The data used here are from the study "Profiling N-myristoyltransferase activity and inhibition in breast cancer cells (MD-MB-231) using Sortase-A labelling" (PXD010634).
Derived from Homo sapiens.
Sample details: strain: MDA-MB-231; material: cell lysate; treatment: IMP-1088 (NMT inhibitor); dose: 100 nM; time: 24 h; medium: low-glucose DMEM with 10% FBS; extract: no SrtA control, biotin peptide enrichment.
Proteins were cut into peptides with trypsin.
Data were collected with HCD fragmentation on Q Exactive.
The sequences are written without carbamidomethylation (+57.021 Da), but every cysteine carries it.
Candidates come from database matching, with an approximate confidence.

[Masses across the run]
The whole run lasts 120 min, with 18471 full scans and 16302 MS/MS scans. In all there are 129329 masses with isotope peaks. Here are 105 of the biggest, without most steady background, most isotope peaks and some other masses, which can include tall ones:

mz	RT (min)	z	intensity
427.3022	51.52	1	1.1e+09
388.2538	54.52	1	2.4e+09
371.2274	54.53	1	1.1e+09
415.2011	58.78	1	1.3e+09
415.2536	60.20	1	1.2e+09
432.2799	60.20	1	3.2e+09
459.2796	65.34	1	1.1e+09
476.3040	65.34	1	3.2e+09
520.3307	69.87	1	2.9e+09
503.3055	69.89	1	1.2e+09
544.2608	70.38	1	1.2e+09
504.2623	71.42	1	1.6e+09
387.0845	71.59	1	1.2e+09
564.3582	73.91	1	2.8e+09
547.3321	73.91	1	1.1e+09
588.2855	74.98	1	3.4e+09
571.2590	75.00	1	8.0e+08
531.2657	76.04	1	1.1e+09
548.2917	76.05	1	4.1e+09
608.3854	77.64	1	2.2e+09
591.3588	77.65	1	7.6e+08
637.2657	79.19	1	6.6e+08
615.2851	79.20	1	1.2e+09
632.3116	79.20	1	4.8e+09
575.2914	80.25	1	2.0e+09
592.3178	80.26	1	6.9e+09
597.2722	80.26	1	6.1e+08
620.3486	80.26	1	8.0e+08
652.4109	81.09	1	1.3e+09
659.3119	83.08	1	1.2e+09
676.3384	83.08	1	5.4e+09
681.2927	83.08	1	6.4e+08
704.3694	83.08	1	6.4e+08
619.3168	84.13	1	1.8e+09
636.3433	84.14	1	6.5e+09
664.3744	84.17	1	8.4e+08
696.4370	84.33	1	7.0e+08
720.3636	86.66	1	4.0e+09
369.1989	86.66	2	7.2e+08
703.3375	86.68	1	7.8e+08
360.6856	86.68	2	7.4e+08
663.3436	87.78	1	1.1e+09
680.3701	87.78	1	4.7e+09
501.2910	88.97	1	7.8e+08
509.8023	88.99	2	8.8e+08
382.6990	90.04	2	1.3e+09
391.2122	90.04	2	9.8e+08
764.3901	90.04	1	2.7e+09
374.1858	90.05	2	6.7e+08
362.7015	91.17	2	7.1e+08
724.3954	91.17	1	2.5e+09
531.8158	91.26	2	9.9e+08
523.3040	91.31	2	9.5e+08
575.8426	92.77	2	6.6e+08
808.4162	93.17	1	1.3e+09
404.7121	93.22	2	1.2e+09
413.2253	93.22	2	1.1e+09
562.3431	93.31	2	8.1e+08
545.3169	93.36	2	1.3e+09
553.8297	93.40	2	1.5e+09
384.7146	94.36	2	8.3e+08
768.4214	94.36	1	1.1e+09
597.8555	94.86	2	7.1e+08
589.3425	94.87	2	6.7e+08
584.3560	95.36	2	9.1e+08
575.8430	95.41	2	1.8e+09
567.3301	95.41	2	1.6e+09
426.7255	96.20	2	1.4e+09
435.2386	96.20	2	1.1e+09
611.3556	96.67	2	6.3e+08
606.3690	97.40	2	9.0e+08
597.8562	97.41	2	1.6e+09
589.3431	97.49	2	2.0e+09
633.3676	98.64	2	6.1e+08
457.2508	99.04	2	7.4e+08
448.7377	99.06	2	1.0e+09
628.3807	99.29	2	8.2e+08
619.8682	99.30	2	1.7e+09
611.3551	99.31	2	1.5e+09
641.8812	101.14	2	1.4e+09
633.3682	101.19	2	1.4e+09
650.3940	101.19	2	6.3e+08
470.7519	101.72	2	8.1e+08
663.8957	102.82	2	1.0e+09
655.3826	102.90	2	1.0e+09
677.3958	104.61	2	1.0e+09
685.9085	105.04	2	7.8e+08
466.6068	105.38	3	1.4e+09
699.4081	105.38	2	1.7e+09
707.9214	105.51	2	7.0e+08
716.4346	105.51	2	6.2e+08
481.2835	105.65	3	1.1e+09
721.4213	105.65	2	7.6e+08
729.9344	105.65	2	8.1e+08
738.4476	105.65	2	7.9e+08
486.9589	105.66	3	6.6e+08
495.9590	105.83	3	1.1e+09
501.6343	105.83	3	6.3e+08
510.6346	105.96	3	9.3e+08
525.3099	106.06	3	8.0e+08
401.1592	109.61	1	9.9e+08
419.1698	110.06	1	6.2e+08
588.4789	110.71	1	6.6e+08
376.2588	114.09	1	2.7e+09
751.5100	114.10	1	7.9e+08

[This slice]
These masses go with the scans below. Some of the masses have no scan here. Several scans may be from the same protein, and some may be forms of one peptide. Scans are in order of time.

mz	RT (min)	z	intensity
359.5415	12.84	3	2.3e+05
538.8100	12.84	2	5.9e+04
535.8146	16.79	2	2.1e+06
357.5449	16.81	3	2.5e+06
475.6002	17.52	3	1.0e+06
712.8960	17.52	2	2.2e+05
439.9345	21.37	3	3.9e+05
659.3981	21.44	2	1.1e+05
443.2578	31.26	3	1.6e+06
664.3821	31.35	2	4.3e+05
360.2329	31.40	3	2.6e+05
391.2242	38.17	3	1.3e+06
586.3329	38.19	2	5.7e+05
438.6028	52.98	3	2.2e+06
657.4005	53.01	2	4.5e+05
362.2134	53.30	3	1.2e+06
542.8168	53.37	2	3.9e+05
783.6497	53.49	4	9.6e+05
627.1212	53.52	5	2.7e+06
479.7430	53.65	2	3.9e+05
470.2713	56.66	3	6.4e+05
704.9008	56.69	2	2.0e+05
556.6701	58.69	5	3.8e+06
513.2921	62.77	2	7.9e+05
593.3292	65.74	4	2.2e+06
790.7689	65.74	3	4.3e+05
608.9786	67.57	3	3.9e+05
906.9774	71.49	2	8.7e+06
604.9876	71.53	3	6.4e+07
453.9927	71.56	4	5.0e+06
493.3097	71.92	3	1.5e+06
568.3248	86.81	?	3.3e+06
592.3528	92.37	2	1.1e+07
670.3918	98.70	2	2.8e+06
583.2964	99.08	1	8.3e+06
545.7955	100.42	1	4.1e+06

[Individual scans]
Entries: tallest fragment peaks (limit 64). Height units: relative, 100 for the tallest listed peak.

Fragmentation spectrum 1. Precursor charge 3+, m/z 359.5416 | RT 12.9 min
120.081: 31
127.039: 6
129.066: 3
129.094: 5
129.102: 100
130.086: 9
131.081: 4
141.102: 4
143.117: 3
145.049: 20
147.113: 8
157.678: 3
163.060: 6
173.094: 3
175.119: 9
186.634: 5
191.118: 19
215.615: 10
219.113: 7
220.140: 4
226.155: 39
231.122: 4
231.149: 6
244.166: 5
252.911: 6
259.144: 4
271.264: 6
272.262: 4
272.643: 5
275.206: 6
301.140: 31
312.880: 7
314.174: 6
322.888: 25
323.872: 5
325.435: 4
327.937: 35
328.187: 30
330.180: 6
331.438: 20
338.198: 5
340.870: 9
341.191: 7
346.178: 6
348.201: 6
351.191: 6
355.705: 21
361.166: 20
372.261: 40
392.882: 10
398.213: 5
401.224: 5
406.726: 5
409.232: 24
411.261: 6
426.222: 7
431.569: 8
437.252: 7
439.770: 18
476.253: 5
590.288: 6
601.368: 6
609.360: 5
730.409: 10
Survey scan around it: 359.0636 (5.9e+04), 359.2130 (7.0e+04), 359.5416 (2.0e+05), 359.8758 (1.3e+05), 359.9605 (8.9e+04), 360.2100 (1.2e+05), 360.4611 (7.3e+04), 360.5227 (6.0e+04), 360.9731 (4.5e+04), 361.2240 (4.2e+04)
Marked peaks: 147.11 -> y1+ +K, 275.21 -> y2+ +K, 372.26 -> y3+ +P, 186.63 -> y3++, 601.37 -> y5+ +TQ, 730.41 -> y6+ +E, 401.22 -> y7++ +A, 476.25 -> b4+, 129.10 -> y1-H2O+, 130.09 -> y1-NH3+, 259.14 -> b2-NH3+, 330.18 -> b3-NH3+, 120.08 -> imm(F)
Peptide matches:
1. KFAETQPKK	0.99

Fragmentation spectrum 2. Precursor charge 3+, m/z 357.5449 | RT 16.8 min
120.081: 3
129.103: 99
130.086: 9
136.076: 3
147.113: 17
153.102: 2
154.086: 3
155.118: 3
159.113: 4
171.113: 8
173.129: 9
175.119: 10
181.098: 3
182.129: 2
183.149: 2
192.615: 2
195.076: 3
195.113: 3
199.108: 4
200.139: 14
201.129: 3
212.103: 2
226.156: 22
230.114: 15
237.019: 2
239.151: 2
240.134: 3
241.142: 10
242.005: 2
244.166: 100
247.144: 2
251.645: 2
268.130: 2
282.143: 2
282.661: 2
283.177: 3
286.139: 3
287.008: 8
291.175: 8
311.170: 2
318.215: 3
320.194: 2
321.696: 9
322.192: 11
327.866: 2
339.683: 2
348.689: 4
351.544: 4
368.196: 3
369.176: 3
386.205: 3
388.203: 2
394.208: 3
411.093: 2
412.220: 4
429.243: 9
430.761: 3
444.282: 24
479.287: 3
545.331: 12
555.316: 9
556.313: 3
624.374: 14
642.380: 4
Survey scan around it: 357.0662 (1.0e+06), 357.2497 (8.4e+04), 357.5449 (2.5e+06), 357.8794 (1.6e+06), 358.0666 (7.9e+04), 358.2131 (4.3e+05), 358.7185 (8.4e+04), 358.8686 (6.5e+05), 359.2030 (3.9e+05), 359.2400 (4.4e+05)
Marked peaks: 147.11 -> y1+ +K, 244.17 -> y2+ +P, 444.28 -> y4+ +SL, 545.33 -> y5+ +T, 642.38 -> y6+ +P, 321.70 -> y6++, 200.14 -> b2+ +AK, 429.24 -> b4+ +TQ, 129.10 -> y1-H2O+, 130.09 -> y1-NH3+, 226.16 -> y2-H2O+, 624.37 -> y6-H2O+, 182.13 -> b2-H2O+, 283.18 -> b3-H2O+, 412.22 -> b4-NH3+, 348.69 -> b7-H2O++, 351.54 -> precursor-H2O+++, 171.11 -> internal PT-CO, 181.10 -> internal PT-H2O, 199.11 -> internal PT, 212.10 -> internal TQ-H2O, 230.11 -> internal TQ, 268.13 -> internal PTS-H2O, 286.14 -> internal PTS
Peptide matches:
1. AKTQPTSLPK	0.99

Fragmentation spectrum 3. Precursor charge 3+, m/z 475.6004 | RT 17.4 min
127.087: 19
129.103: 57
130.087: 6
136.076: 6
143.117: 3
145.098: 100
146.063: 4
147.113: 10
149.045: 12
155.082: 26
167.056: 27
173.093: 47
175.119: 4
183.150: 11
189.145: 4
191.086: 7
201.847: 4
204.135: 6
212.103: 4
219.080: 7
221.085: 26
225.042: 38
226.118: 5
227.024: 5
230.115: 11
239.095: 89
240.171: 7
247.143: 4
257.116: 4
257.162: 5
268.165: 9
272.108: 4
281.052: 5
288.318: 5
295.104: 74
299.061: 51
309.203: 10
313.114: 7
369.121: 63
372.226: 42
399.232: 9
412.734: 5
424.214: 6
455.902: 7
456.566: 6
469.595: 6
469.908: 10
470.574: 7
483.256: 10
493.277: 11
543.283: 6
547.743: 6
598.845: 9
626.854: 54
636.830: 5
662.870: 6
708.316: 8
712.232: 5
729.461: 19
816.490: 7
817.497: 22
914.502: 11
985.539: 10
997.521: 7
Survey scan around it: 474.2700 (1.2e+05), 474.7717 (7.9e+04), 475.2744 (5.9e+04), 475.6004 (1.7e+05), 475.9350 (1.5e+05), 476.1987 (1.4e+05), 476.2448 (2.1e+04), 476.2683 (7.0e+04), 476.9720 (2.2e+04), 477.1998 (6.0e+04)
Marked peaks: 147.11 -> y1+ +K, 204.14 -> y2+ +G, 372.23 -> y4+ +PA, 914.50 -> y9+, 985.54 -> y10+ +A, 493.28 -> y10++, 399.23 -> y12+++ +PI, 626.85 -> y13++ +G, 173.09 -> b2+ +TA, 230.12 -> b3+ +G, 129.10 -> y1-H2O+, 130.09 -> y1-NH3+, 257.16 -> y3-H2O+, 483.26 -> y5-NH3+, 155.08 -> b2-H2O+, 212.10 -> b3-H2O+, 145.10 -> a2+, 469.60 -> precursor-H2O+++, 226.12 -> internal AGP, 268.17 -> internal GPI
Peptide matches:
1. TAGPIASAQKQPAGK	0.99

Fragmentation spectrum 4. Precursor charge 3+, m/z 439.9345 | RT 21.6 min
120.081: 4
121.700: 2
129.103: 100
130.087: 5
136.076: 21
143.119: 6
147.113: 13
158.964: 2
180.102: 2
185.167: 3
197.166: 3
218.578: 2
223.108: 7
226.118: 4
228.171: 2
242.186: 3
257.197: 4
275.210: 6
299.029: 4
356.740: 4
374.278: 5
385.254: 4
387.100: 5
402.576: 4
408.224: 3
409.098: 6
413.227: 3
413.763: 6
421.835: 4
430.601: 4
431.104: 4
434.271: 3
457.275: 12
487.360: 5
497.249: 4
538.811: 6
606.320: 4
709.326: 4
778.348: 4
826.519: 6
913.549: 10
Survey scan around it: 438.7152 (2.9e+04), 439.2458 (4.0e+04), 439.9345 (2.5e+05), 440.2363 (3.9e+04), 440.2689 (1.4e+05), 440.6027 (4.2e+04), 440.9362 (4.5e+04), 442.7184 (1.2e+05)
Marked peaks: 147.11 -> y1+ +K, 275.21 -> y2+ +K, 374.28 -> y3+ +V, 487.36 -> y4+ +I, 356.74 -> y6++ +PQ, 385.25 -> y7++ +G, 826.52 -> y8+ +G, 413.76 -> y8++, 913.55 -> y9+ +S, 457.28 -> y9++, 538.81 -> y10++ +Y, 242.19 -> b2+ +IK, 606.32 -> b6+, 129.10 -> y1-H2O+, 130.09 -> y1-NH3+, 257.20 -> y2-H2O+, 136.08 -> imm(Y)
Peptide matches:
1. IKYSGGPQIVKK	0.99

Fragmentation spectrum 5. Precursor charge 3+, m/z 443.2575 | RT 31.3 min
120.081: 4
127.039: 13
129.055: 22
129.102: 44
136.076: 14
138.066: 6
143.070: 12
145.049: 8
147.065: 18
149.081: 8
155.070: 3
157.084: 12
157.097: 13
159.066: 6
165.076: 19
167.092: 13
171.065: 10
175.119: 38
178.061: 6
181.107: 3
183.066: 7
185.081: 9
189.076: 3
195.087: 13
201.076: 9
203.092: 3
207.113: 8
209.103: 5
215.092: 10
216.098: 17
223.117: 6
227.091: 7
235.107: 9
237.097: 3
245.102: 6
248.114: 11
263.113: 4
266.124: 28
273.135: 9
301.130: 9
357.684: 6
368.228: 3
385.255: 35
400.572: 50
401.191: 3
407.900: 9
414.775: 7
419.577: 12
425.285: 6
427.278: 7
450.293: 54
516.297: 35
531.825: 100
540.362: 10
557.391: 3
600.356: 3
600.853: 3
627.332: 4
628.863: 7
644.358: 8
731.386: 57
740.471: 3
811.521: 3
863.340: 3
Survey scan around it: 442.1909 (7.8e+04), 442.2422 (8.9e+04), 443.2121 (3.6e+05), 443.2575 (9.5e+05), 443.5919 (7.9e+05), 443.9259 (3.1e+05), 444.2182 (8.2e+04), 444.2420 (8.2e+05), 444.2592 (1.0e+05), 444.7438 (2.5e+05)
Marked peaks: 175.12 -> y1+ +R, 557.39 -> y4+ +IIR, 414.78 -> y7++ +ASI, 450.29 -> y8++ +A, 531.83 -> y9++ +Y, 600.36 -> y10++ +H, 400.57 -> y10+++, 628.86 -> y11++ +G, 419.58 -> y11+++, 266.12 -> b3+ +AGH, 427.28 -> y3-NH3+, 540.36 -> y4-NH3+, 740.47 -> y6-NH3+, 811.52 -> y7-NH3+, 248.11 -> b3-H2O+, 136.08 -> imm(Y), 600.85 -> y10++ isotope
Peptide matches:
1. AGHYAASIIIRR	0.99

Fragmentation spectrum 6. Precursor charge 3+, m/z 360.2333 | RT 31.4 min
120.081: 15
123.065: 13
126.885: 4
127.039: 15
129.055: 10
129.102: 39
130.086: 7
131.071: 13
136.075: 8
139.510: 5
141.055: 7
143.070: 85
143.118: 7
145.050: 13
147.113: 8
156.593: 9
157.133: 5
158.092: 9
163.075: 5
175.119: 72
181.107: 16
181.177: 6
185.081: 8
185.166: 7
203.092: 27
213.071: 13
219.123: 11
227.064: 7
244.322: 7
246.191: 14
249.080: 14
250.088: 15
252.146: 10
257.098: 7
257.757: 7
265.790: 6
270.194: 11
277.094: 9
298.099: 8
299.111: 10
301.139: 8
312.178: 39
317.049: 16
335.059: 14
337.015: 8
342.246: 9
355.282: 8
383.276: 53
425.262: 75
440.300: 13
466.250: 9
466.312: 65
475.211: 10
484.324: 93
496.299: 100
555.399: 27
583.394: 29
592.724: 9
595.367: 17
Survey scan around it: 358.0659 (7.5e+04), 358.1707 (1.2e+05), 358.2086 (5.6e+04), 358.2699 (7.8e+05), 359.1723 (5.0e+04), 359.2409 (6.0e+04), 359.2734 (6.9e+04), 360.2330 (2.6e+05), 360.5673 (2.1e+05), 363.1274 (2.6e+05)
Marked peaks: 175.12 -> y1+ +R, 312.18 -> y2+ +H, 156.59 -> y2++, 425.26 -> y3+ +L, 496.30 -> y4+ +A, 595.37 -> y5+ +V, 270.19 -> b2+ +RL, 383.28 -> b3+ +I, 484.32 -> b4+ +T, 583.39 -> b5+ +V, 158.09 -> y1-NH3+, 466.31 -> b4-H2O+, 355.28 -> a3+, 555.40 -> a5+
Peptide matches:
1. RLITVALHR	0.99

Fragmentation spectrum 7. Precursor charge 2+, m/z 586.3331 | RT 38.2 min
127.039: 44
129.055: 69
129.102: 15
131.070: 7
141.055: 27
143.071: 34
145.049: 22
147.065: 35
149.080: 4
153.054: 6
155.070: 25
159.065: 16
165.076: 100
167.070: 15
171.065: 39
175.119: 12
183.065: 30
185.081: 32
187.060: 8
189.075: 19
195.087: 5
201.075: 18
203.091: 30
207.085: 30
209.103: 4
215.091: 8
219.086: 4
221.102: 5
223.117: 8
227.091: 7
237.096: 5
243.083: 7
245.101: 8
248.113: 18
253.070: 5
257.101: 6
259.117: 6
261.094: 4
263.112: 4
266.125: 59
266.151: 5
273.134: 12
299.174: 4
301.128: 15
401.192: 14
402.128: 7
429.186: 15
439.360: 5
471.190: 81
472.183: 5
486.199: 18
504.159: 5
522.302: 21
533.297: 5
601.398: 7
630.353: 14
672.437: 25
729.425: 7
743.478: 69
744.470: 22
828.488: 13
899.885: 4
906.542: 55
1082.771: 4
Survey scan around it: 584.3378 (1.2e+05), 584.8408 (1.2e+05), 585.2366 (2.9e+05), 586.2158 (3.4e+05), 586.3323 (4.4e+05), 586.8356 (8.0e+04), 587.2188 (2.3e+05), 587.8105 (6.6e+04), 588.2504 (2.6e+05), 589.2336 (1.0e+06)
Against scan 5, the neutral mass is about 156.10 Da lighter. Recurring here: that scan's b3+ and y1+. Moved by the same mass, divided by the ion's charge: scan 5's y10++ to 522.30 (y9++ here).
Marked peaks: 175.12 -> y1+ +R, 601.40 -> y5+, 672.44 -> y6+ +A, 743.48 -> y7+ +A, 906.54 -> y8+ +Y, 522.30 -> y9++ +H, 266.13 -> b3+ +AGH, 429.19 -> b4+ +Y, 248.11 -> b3-H2O+, 401.19 -> a4+
Peptide matches:
1. AGHYAASIIIR	0.99

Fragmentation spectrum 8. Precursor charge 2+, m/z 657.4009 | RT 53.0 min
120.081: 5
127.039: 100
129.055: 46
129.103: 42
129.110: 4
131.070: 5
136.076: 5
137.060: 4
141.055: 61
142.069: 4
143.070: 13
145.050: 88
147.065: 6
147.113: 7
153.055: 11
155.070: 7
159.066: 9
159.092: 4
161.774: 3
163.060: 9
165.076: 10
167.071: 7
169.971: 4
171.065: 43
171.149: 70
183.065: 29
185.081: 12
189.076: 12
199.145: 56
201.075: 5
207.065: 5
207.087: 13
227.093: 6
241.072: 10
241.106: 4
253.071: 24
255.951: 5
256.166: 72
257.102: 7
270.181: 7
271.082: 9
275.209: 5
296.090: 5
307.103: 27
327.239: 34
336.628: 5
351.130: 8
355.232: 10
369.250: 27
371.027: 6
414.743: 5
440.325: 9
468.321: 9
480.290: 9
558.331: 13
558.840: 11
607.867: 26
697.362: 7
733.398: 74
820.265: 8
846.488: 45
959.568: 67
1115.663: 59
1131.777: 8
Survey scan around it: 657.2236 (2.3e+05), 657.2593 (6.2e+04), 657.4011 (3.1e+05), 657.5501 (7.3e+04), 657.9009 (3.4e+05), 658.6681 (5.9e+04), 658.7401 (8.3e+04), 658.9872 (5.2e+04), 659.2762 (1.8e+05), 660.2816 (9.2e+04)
Marked peaks: 147.11 -> y1+ +K, 275.21 -> y2+ +K, 733.40 -> y6+, 846.49 -> y7+ +L, 959.57 -> y8+ +L, 480.29 -> y8++, 1115.66 -> y10+ +GV, 558.33 -> y10++, 607.87 -> y11++ +V, 199.15 -> b2+ +VV, 256.17 -> b3+ +G, 355.23 -> b4+ +V, 468.32 -> b5+ +L, 129.10 -> y1-H2O+, 414.74 -> y7-H2O++, 171.15 -> a2+, 327.24 -> a4+, 440.33 -> a5+, 270.18 -> internal GVL, 369.25 -> internal VGVL, 159.09 -> imm(W)
Peptide matches:
1. VVGVLLGSWQKK	0.99

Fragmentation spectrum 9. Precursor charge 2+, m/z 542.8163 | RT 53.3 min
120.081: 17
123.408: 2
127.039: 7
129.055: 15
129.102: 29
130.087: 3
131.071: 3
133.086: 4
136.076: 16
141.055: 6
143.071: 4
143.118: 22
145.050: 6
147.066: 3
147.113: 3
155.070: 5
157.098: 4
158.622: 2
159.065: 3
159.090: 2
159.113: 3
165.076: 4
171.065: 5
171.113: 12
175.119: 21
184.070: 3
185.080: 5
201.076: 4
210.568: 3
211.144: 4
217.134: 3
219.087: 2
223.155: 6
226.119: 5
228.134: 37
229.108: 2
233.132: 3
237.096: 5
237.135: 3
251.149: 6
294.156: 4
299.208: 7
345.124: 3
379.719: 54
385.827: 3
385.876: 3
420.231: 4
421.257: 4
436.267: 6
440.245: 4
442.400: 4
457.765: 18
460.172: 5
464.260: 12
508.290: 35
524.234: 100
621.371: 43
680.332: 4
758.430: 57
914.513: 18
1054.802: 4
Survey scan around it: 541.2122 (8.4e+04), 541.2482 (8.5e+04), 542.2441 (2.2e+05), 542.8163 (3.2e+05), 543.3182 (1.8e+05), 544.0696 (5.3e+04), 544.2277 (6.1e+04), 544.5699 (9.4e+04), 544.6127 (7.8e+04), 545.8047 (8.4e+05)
Marked peaks: 175.12 -> y1+ +R, 421.26 -> y3+ +FV, 508.29 -> y4+ +S, 621.37 -> y5+ +L, 758.43 -> y6+ +H, 379.72 -> y6++, 914.51 -> y8+ +GV, 457.77 -> y8++, 171.11 -> b2+ +GL, 228.13 -> b3+ +G, 464.26 -> b5+ +VH, 143.12 -> a2+, 436.27 -> a5+, 129.10 -> internal GV-CO, 157.10 -> internal GV, 223.16 -> internal HL-CO, 237.14 -> internal VH, 251.15 -> internal HL, 294.16 -> internal GVH, 120.08 -> imm(F)
Peptide matches:
1. GLGVHLSFVR	0.99

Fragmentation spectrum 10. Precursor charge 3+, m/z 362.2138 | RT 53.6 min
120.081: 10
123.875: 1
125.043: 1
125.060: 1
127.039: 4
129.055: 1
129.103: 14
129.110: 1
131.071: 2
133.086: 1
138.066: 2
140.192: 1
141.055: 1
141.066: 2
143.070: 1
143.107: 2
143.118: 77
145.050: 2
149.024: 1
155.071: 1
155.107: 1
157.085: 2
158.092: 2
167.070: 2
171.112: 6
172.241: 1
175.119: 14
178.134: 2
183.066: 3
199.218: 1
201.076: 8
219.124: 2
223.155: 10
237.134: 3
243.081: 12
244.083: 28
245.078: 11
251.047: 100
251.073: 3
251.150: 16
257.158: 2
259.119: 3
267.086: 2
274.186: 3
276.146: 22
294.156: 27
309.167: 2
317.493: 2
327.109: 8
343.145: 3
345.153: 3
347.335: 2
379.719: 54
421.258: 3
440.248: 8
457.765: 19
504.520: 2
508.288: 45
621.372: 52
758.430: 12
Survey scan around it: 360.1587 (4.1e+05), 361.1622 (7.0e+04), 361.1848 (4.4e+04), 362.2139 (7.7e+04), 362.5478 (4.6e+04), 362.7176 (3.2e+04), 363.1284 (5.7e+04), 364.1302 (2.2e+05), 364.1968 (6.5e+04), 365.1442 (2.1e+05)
The same neutral mass as scan 9, in a different charge state and at about the same time. Shared peaks include that scan's b2+, y1+, y3+, y4+, y5+, y6+, y6++ and y8++.
Marked peaks: 175.12 -> y1+ +R, 274.19 -> y2+ +V, 421.26 -> y3+ +F, 508.29 -> y4+ +S, 621.37 -> y5+ +L, 758.43 -> y6+ +H, 379.72 -> y6++, 457.77 -> y8++ +GV, 171.11 -> b2+ +GL, 158.09 -> y1-NH3+, 257.16 -> y2-NH3+, 143.12 -> a2+, 223.16 -> internal HL-CO, 237.13 -> internal VH, 251.15 -> internal HL, 294.16 -> internal GVH, 120.08 -> imm(F)
Peptide matches:
1. GLGVHLSFVR	0.99

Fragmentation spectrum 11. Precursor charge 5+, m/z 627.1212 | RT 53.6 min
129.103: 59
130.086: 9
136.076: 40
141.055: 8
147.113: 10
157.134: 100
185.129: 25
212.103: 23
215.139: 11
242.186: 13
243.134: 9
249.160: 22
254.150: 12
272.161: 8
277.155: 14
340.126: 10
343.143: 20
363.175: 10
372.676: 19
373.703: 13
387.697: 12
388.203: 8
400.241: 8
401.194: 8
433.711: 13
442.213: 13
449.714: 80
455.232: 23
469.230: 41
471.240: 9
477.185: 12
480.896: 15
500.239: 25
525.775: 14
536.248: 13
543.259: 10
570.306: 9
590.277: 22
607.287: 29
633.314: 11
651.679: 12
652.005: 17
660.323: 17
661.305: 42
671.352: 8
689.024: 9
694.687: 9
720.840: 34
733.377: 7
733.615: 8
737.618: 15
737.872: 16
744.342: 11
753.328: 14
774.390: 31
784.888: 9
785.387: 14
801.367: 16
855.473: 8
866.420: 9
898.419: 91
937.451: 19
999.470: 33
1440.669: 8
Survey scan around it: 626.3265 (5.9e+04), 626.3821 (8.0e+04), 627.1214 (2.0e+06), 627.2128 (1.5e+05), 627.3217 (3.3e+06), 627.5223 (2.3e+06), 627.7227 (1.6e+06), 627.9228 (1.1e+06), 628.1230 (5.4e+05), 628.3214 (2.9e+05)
Marked peaks: 147.11 -> y1+ +K, 536.25 -> y4+ +CTQ, 607.29 -> y5+ +A, 744.34 -> y6+ +H, 372.68 -> y6++, 801.37 -> y7+ +G, 898.42 -> y8+ +P, 449.71 -> y8++, 999.47 -> y9+ +T, 500.24 -> y9++, 1440.67 -> y13+, 720.84 -> y13++, 480.90 -> y13+++, 784.89 -> y14++ +K, 651.68 -> y18+++, 694.69 -> y19+++ +E, 185.13 -> b2+ +AL, 272.16 -> b3+ +S, 661.31 -> b6+ +DHH, 774.39 -> b7+ +I, 387.70 -> b7++, 937.45 -> b8+ +Y, 469.23 -> b8++, 525.78 -> b9++ +L, 129.10 -> y1-H2O+, 130.09 -> y1-NH3+, 254.15 -> b3-H2O+, 660.32 -> b12-H2O++, 157.13 -> a2+, 633.31 -> a6+, 212.10 -> internal PN, 215.14 -> internal TL, 242.19 -> internal LK, 243.13 -> internal LE, 249.16 -> internal IY-CO, 277.16 -> internal IY, 340.13 -> internal SDH, 343.14 -> internal PNM, 442.21 -> internal PNMV, 471.24 -> internal KPNM, 477.19 -> internal SDHH, 543.26 -> internal PNMVT, 136.08 -> imm(Y), 785.39 -> y14++ isotope
Peptide matches:
1. ALSDHHIYLEGTLLKPNMVTPGHACTQK	0.99

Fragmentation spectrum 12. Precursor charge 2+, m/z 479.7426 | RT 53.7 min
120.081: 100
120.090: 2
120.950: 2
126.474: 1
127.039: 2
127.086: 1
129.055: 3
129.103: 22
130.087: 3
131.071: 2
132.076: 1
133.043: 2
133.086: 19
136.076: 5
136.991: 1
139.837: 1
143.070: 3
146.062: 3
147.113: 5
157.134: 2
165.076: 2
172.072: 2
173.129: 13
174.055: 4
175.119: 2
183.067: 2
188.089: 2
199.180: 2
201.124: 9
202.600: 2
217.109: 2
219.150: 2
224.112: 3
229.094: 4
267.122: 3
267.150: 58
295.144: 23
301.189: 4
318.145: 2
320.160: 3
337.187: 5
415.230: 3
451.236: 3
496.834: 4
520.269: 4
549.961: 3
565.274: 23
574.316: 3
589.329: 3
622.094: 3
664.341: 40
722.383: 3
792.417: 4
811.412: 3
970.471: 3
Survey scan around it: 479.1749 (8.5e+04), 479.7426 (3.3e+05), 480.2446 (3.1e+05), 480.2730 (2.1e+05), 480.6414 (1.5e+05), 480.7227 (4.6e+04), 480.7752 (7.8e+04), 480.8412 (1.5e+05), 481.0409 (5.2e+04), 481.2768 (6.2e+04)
Marked peaks: 147.11 -> y1+ +K, 565.27 -> y5+, 129.10 -> y1-H2O+, 130.09 -> y1-NH3+
Peptide matches:
1. KHQAAM(+15.99)EK	0.90

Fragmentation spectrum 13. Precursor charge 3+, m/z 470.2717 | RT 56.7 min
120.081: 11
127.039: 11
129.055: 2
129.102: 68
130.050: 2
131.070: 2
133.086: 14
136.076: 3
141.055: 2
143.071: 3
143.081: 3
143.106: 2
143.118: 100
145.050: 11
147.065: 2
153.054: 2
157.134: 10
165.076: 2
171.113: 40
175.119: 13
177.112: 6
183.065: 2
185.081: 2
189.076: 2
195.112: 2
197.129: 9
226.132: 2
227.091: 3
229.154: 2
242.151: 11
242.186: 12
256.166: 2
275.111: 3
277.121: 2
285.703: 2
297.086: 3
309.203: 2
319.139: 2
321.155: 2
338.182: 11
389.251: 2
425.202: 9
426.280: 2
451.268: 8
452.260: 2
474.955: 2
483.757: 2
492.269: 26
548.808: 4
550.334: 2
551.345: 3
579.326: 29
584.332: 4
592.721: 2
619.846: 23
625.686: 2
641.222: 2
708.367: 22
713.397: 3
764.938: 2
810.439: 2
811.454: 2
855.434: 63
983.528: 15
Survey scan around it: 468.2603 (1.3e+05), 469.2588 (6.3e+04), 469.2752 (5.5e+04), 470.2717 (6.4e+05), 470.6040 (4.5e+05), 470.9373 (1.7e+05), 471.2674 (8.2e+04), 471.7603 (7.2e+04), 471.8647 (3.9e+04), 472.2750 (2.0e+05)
Marked peaks: 175.12 -> y1+ +R, 338.18 -> y2+ +Y, 451.27 -> y3+ +I, 579.33 -> y5+ +GA, 708.37 -> y6+ +E, 855.43 -> y7+ +F, 983.53 -> y8+ +K, 492.27 -> y8++, 548.81 -> y9++ +I, 584.33 -> y10++ +A, 619.85 -> y11++ +A, 171.11 -> b2+ +GL, 242.15 -> b3+ +A, 321.16 -> y2-NH3+, 483.76 -> y8-NH3++, 143.12 -> a2+, 143.08 -> internal AA, 242.19 -> internal IK, 256.17 -> internal LAA, 120.08 -> imm(F), 136.08 -> imm(Y)
Peptide matches:
1. GLAAIKFEGAIYR	0.99

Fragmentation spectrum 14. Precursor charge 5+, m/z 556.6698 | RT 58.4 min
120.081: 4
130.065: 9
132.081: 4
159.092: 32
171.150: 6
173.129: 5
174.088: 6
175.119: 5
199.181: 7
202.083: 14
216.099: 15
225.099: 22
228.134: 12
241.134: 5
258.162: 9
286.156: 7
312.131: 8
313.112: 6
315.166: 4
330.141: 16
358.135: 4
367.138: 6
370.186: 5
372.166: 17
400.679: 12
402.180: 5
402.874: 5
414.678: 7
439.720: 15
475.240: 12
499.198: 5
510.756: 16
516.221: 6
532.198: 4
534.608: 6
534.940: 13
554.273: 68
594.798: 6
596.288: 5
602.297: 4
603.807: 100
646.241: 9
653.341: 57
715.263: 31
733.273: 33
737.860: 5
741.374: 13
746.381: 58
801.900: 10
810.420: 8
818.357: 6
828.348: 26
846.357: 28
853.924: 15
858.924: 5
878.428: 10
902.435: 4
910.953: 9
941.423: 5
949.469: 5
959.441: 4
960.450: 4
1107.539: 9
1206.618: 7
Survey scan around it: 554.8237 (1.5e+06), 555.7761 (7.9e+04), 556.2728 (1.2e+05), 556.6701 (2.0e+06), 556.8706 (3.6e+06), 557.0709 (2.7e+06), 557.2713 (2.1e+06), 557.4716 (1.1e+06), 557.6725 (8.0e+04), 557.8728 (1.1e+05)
Marked peaks: no assignments
Peptide matches: unknown

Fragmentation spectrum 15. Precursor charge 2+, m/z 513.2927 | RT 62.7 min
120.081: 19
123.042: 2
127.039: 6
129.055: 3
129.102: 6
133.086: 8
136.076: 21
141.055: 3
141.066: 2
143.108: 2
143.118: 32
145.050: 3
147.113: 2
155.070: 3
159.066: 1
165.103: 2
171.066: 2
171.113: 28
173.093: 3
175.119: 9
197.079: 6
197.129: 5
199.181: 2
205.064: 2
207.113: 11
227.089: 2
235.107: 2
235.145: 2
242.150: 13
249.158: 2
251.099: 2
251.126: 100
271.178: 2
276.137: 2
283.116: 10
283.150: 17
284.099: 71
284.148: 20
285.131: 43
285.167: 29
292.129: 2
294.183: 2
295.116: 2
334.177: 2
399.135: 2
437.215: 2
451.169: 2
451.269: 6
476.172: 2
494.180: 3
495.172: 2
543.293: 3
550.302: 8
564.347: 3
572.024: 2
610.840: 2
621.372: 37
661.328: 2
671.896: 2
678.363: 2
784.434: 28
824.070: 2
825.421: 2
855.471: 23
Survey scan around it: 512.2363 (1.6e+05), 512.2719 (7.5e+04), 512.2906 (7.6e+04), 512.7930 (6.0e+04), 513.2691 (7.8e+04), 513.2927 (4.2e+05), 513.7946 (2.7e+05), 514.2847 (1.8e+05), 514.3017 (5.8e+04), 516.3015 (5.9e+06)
Marked peaks: 175.12 -> y1+ +R, 451.27 -> y3+ +YL, 564.35 -> y4+ +L, 621.37 -> y5+ +G, 784.43 -> y6+ +Y, 855.47 -> y7+ +A, 171.11 -> b2+ +GL, 242.15 -> b3+ +A, 271.18 -> y2-NH3+, 143.12 -> a2+, 292.13 -> internal AYG, 334.18 -> internal YGL, 136.08 -> imm(Y)
Peptide matches:
1. GLAYGLYLR	0.99

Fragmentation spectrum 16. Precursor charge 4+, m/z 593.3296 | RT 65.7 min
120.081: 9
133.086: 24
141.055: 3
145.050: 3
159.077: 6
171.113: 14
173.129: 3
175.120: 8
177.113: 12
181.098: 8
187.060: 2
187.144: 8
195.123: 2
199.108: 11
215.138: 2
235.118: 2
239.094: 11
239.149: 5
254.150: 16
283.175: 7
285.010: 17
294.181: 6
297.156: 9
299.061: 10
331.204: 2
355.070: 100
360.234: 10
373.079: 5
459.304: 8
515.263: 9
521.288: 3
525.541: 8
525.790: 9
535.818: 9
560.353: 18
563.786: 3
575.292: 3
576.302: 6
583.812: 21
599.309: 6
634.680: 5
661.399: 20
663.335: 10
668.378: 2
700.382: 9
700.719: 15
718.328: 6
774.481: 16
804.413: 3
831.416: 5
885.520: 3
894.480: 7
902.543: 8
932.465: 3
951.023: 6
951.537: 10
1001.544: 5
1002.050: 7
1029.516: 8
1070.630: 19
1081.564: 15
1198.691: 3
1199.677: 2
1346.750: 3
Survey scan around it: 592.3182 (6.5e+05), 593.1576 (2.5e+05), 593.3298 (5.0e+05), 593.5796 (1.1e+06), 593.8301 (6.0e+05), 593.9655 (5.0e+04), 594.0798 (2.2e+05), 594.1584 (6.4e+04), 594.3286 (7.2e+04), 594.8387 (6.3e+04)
Marked peaks: 175.12 -> y1+ +R, 360.23 -> y3+ +GK, 459.30 -> y4+ +V, 560.35 -> y5+ +T, 661.40 -> y6+ +T, 331.20 -> y6++, 774.48 -> y7+ +L, 902.54 -> y8+ +Q, 1070.63 -> y10+ +PA, 535.82 -> y10++, 1198.69 -> y11+ +Q, 894.48 -> y16++, 951.02 -> y17++ +L, 1001.54 -> y18++ +T, 700.38 -> y19+++ +P, 525.54 -> y19++++, 159.08 -> b2+ +AS, 885.52 -> y8-NH3+, 254.15 -> b3-H2O+, 297.16 -> internal QPA, 120.08 -> imm(F), 525.79 -> y19++++ isotope, 700.72 -> y19+++ isotope, 1002.05 -> y18++ isotope
Peptide matches:
1. ASLPTLGFTHFQPAQLTTVGKR	0.99

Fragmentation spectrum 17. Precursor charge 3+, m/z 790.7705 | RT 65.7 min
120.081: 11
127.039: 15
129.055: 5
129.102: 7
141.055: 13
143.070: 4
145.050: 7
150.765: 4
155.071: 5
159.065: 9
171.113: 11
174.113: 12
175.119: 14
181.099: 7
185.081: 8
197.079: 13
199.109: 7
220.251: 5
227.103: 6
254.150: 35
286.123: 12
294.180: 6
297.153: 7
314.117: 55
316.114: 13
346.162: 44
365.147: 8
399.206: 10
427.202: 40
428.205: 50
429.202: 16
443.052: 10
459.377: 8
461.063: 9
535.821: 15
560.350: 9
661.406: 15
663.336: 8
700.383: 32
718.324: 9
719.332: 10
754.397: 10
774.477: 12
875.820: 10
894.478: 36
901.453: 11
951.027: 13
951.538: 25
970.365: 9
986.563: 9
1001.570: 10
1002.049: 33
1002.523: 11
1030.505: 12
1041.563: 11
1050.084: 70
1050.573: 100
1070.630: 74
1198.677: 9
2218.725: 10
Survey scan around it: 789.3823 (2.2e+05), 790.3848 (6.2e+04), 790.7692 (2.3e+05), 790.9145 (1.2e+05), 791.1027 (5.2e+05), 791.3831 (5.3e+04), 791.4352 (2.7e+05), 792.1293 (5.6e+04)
Same neutral mass as scan 16, at another charge and at about the same time. The peaks in common include that scan's y6+, y7+, y10+, y10++, y11+, y16++, y17++ and y19+++.
Marked peaks: 175.12 -> y1+ +R, 560.35 -> y5+, 661.41 -> y6+ +T, 774.48 -> y7+ +L, 1070.63 -> y10+ +PAQ, 535.82 -> y10++, 1198.68 -> y11+ +Q, 894.48 -> y16++, 951.03 -> y17++ +L, 1050.08 -> y19++ +PT, 700.38 -> y19+++, 1041.56 -> y19-NH3++, 254.15 -> b3-H2O+, 297.15 -> internal QPA, 120.08 -> imm(F)
Peptide matches:
1. ASLPTLGFTHFQPAQLTTVGKR	0.90

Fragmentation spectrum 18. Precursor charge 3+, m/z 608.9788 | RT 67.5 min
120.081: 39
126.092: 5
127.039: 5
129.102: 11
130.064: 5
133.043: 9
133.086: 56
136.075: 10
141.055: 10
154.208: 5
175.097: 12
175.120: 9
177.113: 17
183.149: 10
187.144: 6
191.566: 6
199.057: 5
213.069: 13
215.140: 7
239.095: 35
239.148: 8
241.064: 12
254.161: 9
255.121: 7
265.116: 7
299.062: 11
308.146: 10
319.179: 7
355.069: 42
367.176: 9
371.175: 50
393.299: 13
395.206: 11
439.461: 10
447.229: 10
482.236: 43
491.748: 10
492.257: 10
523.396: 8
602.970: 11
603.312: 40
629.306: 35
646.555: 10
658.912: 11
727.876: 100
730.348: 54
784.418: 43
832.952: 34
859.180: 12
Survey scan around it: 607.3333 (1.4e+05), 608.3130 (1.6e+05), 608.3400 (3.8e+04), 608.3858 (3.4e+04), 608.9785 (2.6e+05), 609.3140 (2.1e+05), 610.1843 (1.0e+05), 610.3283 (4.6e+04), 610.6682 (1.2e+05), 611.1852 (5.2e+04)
Marked peaks: 175.12 -> y1+ +R, 395.21 -> y3+ +YG, 482.24 -> y4+ +S, 629.31 -> y5+ +F, 730.35 -> y6+ +T, 727.88 -> y12++, 784.42 -> y13++ +L, 832.95 -> y14++ +P, 371.18 -> b3+ +CPL, 491.75 -> b8++, 447.23 -> b7-H2O++, 133.04 -> a1+, 602.97 -> precursor-H2O+++, 603.31 -> precursor-NH3+++, 187.14 -> internal LT-CO, 215.14 -> internal LT, 254.16 -> internal PR, 120.08 -> imm(F), 136.08 -> imm(Y)
Peptide matches:
1. CPLPRPW(+3.99)ALTFSYGR	0.80
2. anything else	0.20

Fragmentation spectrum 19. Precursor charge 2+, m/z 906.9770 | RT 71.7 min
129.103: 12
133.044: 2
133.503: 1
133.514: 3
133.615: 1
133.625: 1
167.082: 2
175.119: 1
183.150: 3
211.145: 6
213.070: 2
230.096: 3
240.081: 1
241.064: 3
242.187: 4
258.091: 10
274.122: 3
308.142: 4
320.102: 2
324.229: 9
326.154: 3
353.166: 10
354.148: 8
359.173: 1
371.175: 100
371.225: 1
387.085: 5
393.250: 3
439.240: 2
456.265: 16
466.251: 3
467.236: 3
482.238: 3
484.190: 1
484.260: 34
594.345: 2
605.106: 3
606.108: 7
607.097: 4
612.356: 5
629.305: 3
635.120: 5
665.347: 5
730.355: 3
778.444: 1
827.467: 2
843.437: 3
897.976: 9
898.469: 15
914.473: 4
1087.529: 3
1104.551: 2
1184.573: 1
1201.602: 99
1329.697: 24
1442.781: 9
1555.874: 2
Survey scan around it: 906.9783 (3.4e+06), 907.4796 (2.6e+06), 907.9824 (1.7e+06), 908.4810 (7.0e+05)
Marked peaks: 175.12 -> y1+ +R, 482.24 -> y4+ +SYG, 629.31 -> y5+ +F, 730.36 -> y6+ +T, 843.44 -> y7+ +L, 914.47 -> y8+ +A, 1104.55 -> y9+ +W(+3.99), 1201.60 -> y10+ +P, 1329.70 -> y11+ +K, 665.35 -> y11++, 1442.78 -> y12+ +L, 1555.87 -> y13+ +L, 778.44 -> y13++, 258.09 -> b2+ +CP, 371.18 -> b3+ +L, 484.26 -> b4+ +L, 612.36 -> b5+ +K, 1087.53 -> y9-NH3+, 1184.57 -> y10-NH3+, 240.08 -> b2-H2O+, 353.17 -> b3-H2O+, 466.25 -> b4-H2O+, 594.35 -> b5-H2O+, 133.04 -> a1+, 230.10 -> a2+, 456.27 -> a4+, 897.98 -> precursor-H2O++, 898.47 -> precursor-NH3++, 183.15 -> internal PL-CO, 211.15 -> internal PL, 242.19 -> internal LK, 324.23 -> internal PLL, 359.17 -> internal PW(+3.99)A
Peptide matches:
1. CPLLKPW(+3.99)ALTFSYGR	0.90

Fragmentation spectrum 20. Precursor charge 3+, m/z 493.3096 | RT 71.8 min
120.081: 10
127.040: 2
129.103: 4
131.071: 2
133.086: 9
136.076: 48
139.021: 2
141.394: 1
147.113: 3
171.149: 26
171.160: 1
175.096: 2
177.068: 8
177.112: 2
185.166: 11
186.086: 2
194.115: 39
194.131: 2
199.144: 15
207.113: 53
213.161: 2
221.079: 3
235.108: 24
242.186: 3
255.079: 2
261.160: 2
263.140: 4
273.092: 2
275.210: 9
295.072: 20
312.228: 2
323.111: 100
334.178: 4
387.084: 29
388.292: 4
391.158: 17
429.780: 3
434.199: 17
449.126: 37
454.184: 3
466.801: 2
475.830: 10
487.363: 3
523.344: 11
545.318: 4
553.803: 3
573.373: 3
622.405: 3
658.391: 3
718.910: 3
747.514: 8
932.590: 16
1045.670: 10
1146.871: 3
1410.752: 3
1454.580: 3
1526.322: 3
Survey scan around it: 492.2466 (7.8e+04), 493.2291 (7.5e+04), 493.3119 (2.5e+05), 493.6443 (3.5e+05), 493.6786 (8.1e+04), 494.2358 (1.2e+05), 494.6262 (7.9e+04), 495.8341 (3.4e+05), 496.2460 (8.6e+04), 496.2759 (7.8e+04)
Marked peaks: 147.11 -> y1+ +K, 275.21 -> y2+ +K, 388.29 -> y3+ +L, 487.36 -> y4+ +V, 747.51 -> y6+ +FL, 932.59 -> y8+ +GQ, 466.80 -> y8++, 1045.67 -> y9+ +L, 523.34 -> y9++, 622.41 -> y11++ +VV, 235.11 -> b2+ +AY, 334.18 -> b3+ +V, 129.10 -> y1-H2O+, 429.78 -> y7-NH3++, 207.11 -> a2+, 312.23 -> internal VVL, 120.08 -> imm(F), 136.08 -> imm(Y)
Peptide matches:
1. AYVVLGQFLVLKK	0.99

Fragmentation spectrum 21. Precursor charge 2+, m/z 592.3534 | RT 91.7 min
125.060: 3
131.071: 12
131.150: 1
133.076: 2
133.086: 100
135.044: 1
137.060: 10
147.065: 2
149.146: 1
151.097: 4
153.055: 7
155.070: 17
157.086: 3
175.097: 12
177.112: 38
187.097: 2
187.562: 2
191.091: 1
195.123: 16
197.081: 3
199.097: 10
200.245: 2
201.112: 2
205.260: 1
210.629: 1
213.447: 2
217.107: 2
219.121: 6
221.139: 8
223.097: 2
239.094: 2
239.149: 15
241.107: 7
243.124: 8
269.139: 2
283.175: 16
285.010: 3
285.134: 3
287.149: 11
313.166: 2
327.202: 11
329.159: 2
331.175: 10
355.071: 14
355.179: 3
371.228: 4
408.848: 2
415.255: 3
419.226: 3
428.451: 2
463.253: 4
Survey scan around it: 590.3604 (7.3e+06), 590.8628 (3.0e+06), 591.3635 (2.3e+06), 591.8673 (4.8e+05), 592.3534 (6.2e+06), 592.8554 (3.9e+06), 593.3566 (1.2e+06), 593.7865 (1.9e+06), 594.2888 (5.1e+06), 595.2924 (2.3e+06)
Marked peaks: no assignments
Peptide matches: no peptide assigned

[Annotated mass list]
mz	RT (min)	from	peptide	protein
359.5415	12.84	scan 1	KFAETQPKK	EEF1G
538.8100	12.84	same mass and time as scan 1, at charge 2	KFAETQPKK	EEF1G
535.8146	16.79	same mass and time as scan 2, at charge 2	AKTQPTSLPK	MAP4
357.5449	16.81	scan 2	AKTQPTSLPK	MAP4
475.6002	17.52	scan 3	TAGPIASAQKQPAGK	MAP4
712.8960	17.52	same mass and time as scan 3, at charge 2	TAGPIASAQKQPAGK	MAP4
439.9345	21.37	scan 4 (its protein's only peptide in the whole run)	IKYSGGPQIVKK	PPP2R5D (rests on one peptide)
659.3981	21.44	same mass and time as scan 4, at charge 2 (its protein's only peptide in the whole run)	IKYSGGPQIVKK	PPP2R5D (rests on one peptide)
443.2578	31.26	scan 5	AGHYAASIIIRR	ADK
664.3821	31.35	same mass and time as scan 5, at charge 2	AGHYAASIIIRR	ADK
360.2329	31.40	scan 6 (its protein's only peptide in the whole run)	RLITVALHR	METTL13 (rests on one peptide)
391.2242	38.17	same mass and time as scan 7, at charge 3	AGHYAASIIIR	ADK
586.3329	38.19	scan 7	AGHYAASIIIR	ADK
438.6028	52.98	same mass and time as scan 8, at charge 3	VVGVLLGSWQKK	PSMD7
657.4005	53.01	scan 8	VVGVLLGSWQKK	PSMD7
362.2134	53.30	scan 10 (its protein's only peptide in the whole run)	GLGVHLSFVR	ARFGAP1 (rests on one peptide)
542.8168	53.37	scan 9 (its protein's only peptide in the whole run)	GLGVHLSFVR	ARFGAP1 (rests on one peptide)
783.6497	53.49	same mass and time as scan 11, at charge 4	ALSDHHIYLEGTLLKPNMVTPGHACTQK	ALDOA
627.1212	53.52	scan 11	ALSDHHIYLEGTLLKPNMVTPGHACTQK	ALDOA
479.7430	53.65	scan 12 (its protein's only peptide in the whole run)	KHQAAM(+15.99)EK	TAOK1 (rests on one peptide)
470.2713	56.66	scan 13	GLAAIKFEGAIYR	GART
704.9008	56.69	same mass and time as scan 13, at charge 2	GLAAIKFEGAIYR	GART
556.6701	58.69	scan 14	unassigned	-
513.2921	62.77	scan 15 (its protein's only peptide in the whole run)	GLAYGLYLR	PITHD1 (rests on one peptide)
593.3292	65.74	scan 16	ASLPTLGFTHFQPAQLTTVGKR	ADSL
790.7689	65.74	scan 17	ASLPTLGFTHFQPAQLTTVGKR	ADSL
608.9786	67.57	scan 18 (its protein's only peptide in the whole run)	CPLPRPW(+3.99)ALTFSYGR (uncertain)	ALDOC, if the peptide is right (rests on one peptide)
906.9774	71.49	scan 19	CPLLKPW(+3.99)ALTFSYGR	ALDOA
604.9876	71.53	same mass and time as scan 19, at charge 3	CPLLKPW(+3.99)ALTFSYGR	ALDOA
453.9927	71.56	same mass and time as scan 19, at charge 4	CPLLKPW(+3.99)ALTFSYGR	ALDOA
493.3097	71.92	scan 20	AYVVLGQFLVLKK	BANF1
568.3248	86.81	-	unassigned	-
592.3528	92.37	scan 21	unassigned	-
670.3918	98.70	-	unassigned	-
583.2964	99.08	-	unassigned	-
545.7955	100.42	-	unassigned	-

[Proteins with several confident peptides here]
- Scans 2 and 3: 2 peptides of Microtubule-associated protein 4 (MAP4, P27816). These scans cover residues 717-726 and 977-991 of its 1152 residues.
- Scans 5 and 7: 2 peptides of Adenosine kinase (ADK, P55263). These scans cover residues 339-350 of its 362 residues.
- Scans 11 and 19: 2 peptides of Fructose-bisphosphate aldolase A (ALDOA, P04075). These scans cover residues 216-243 and 290-304 of its 364 residues.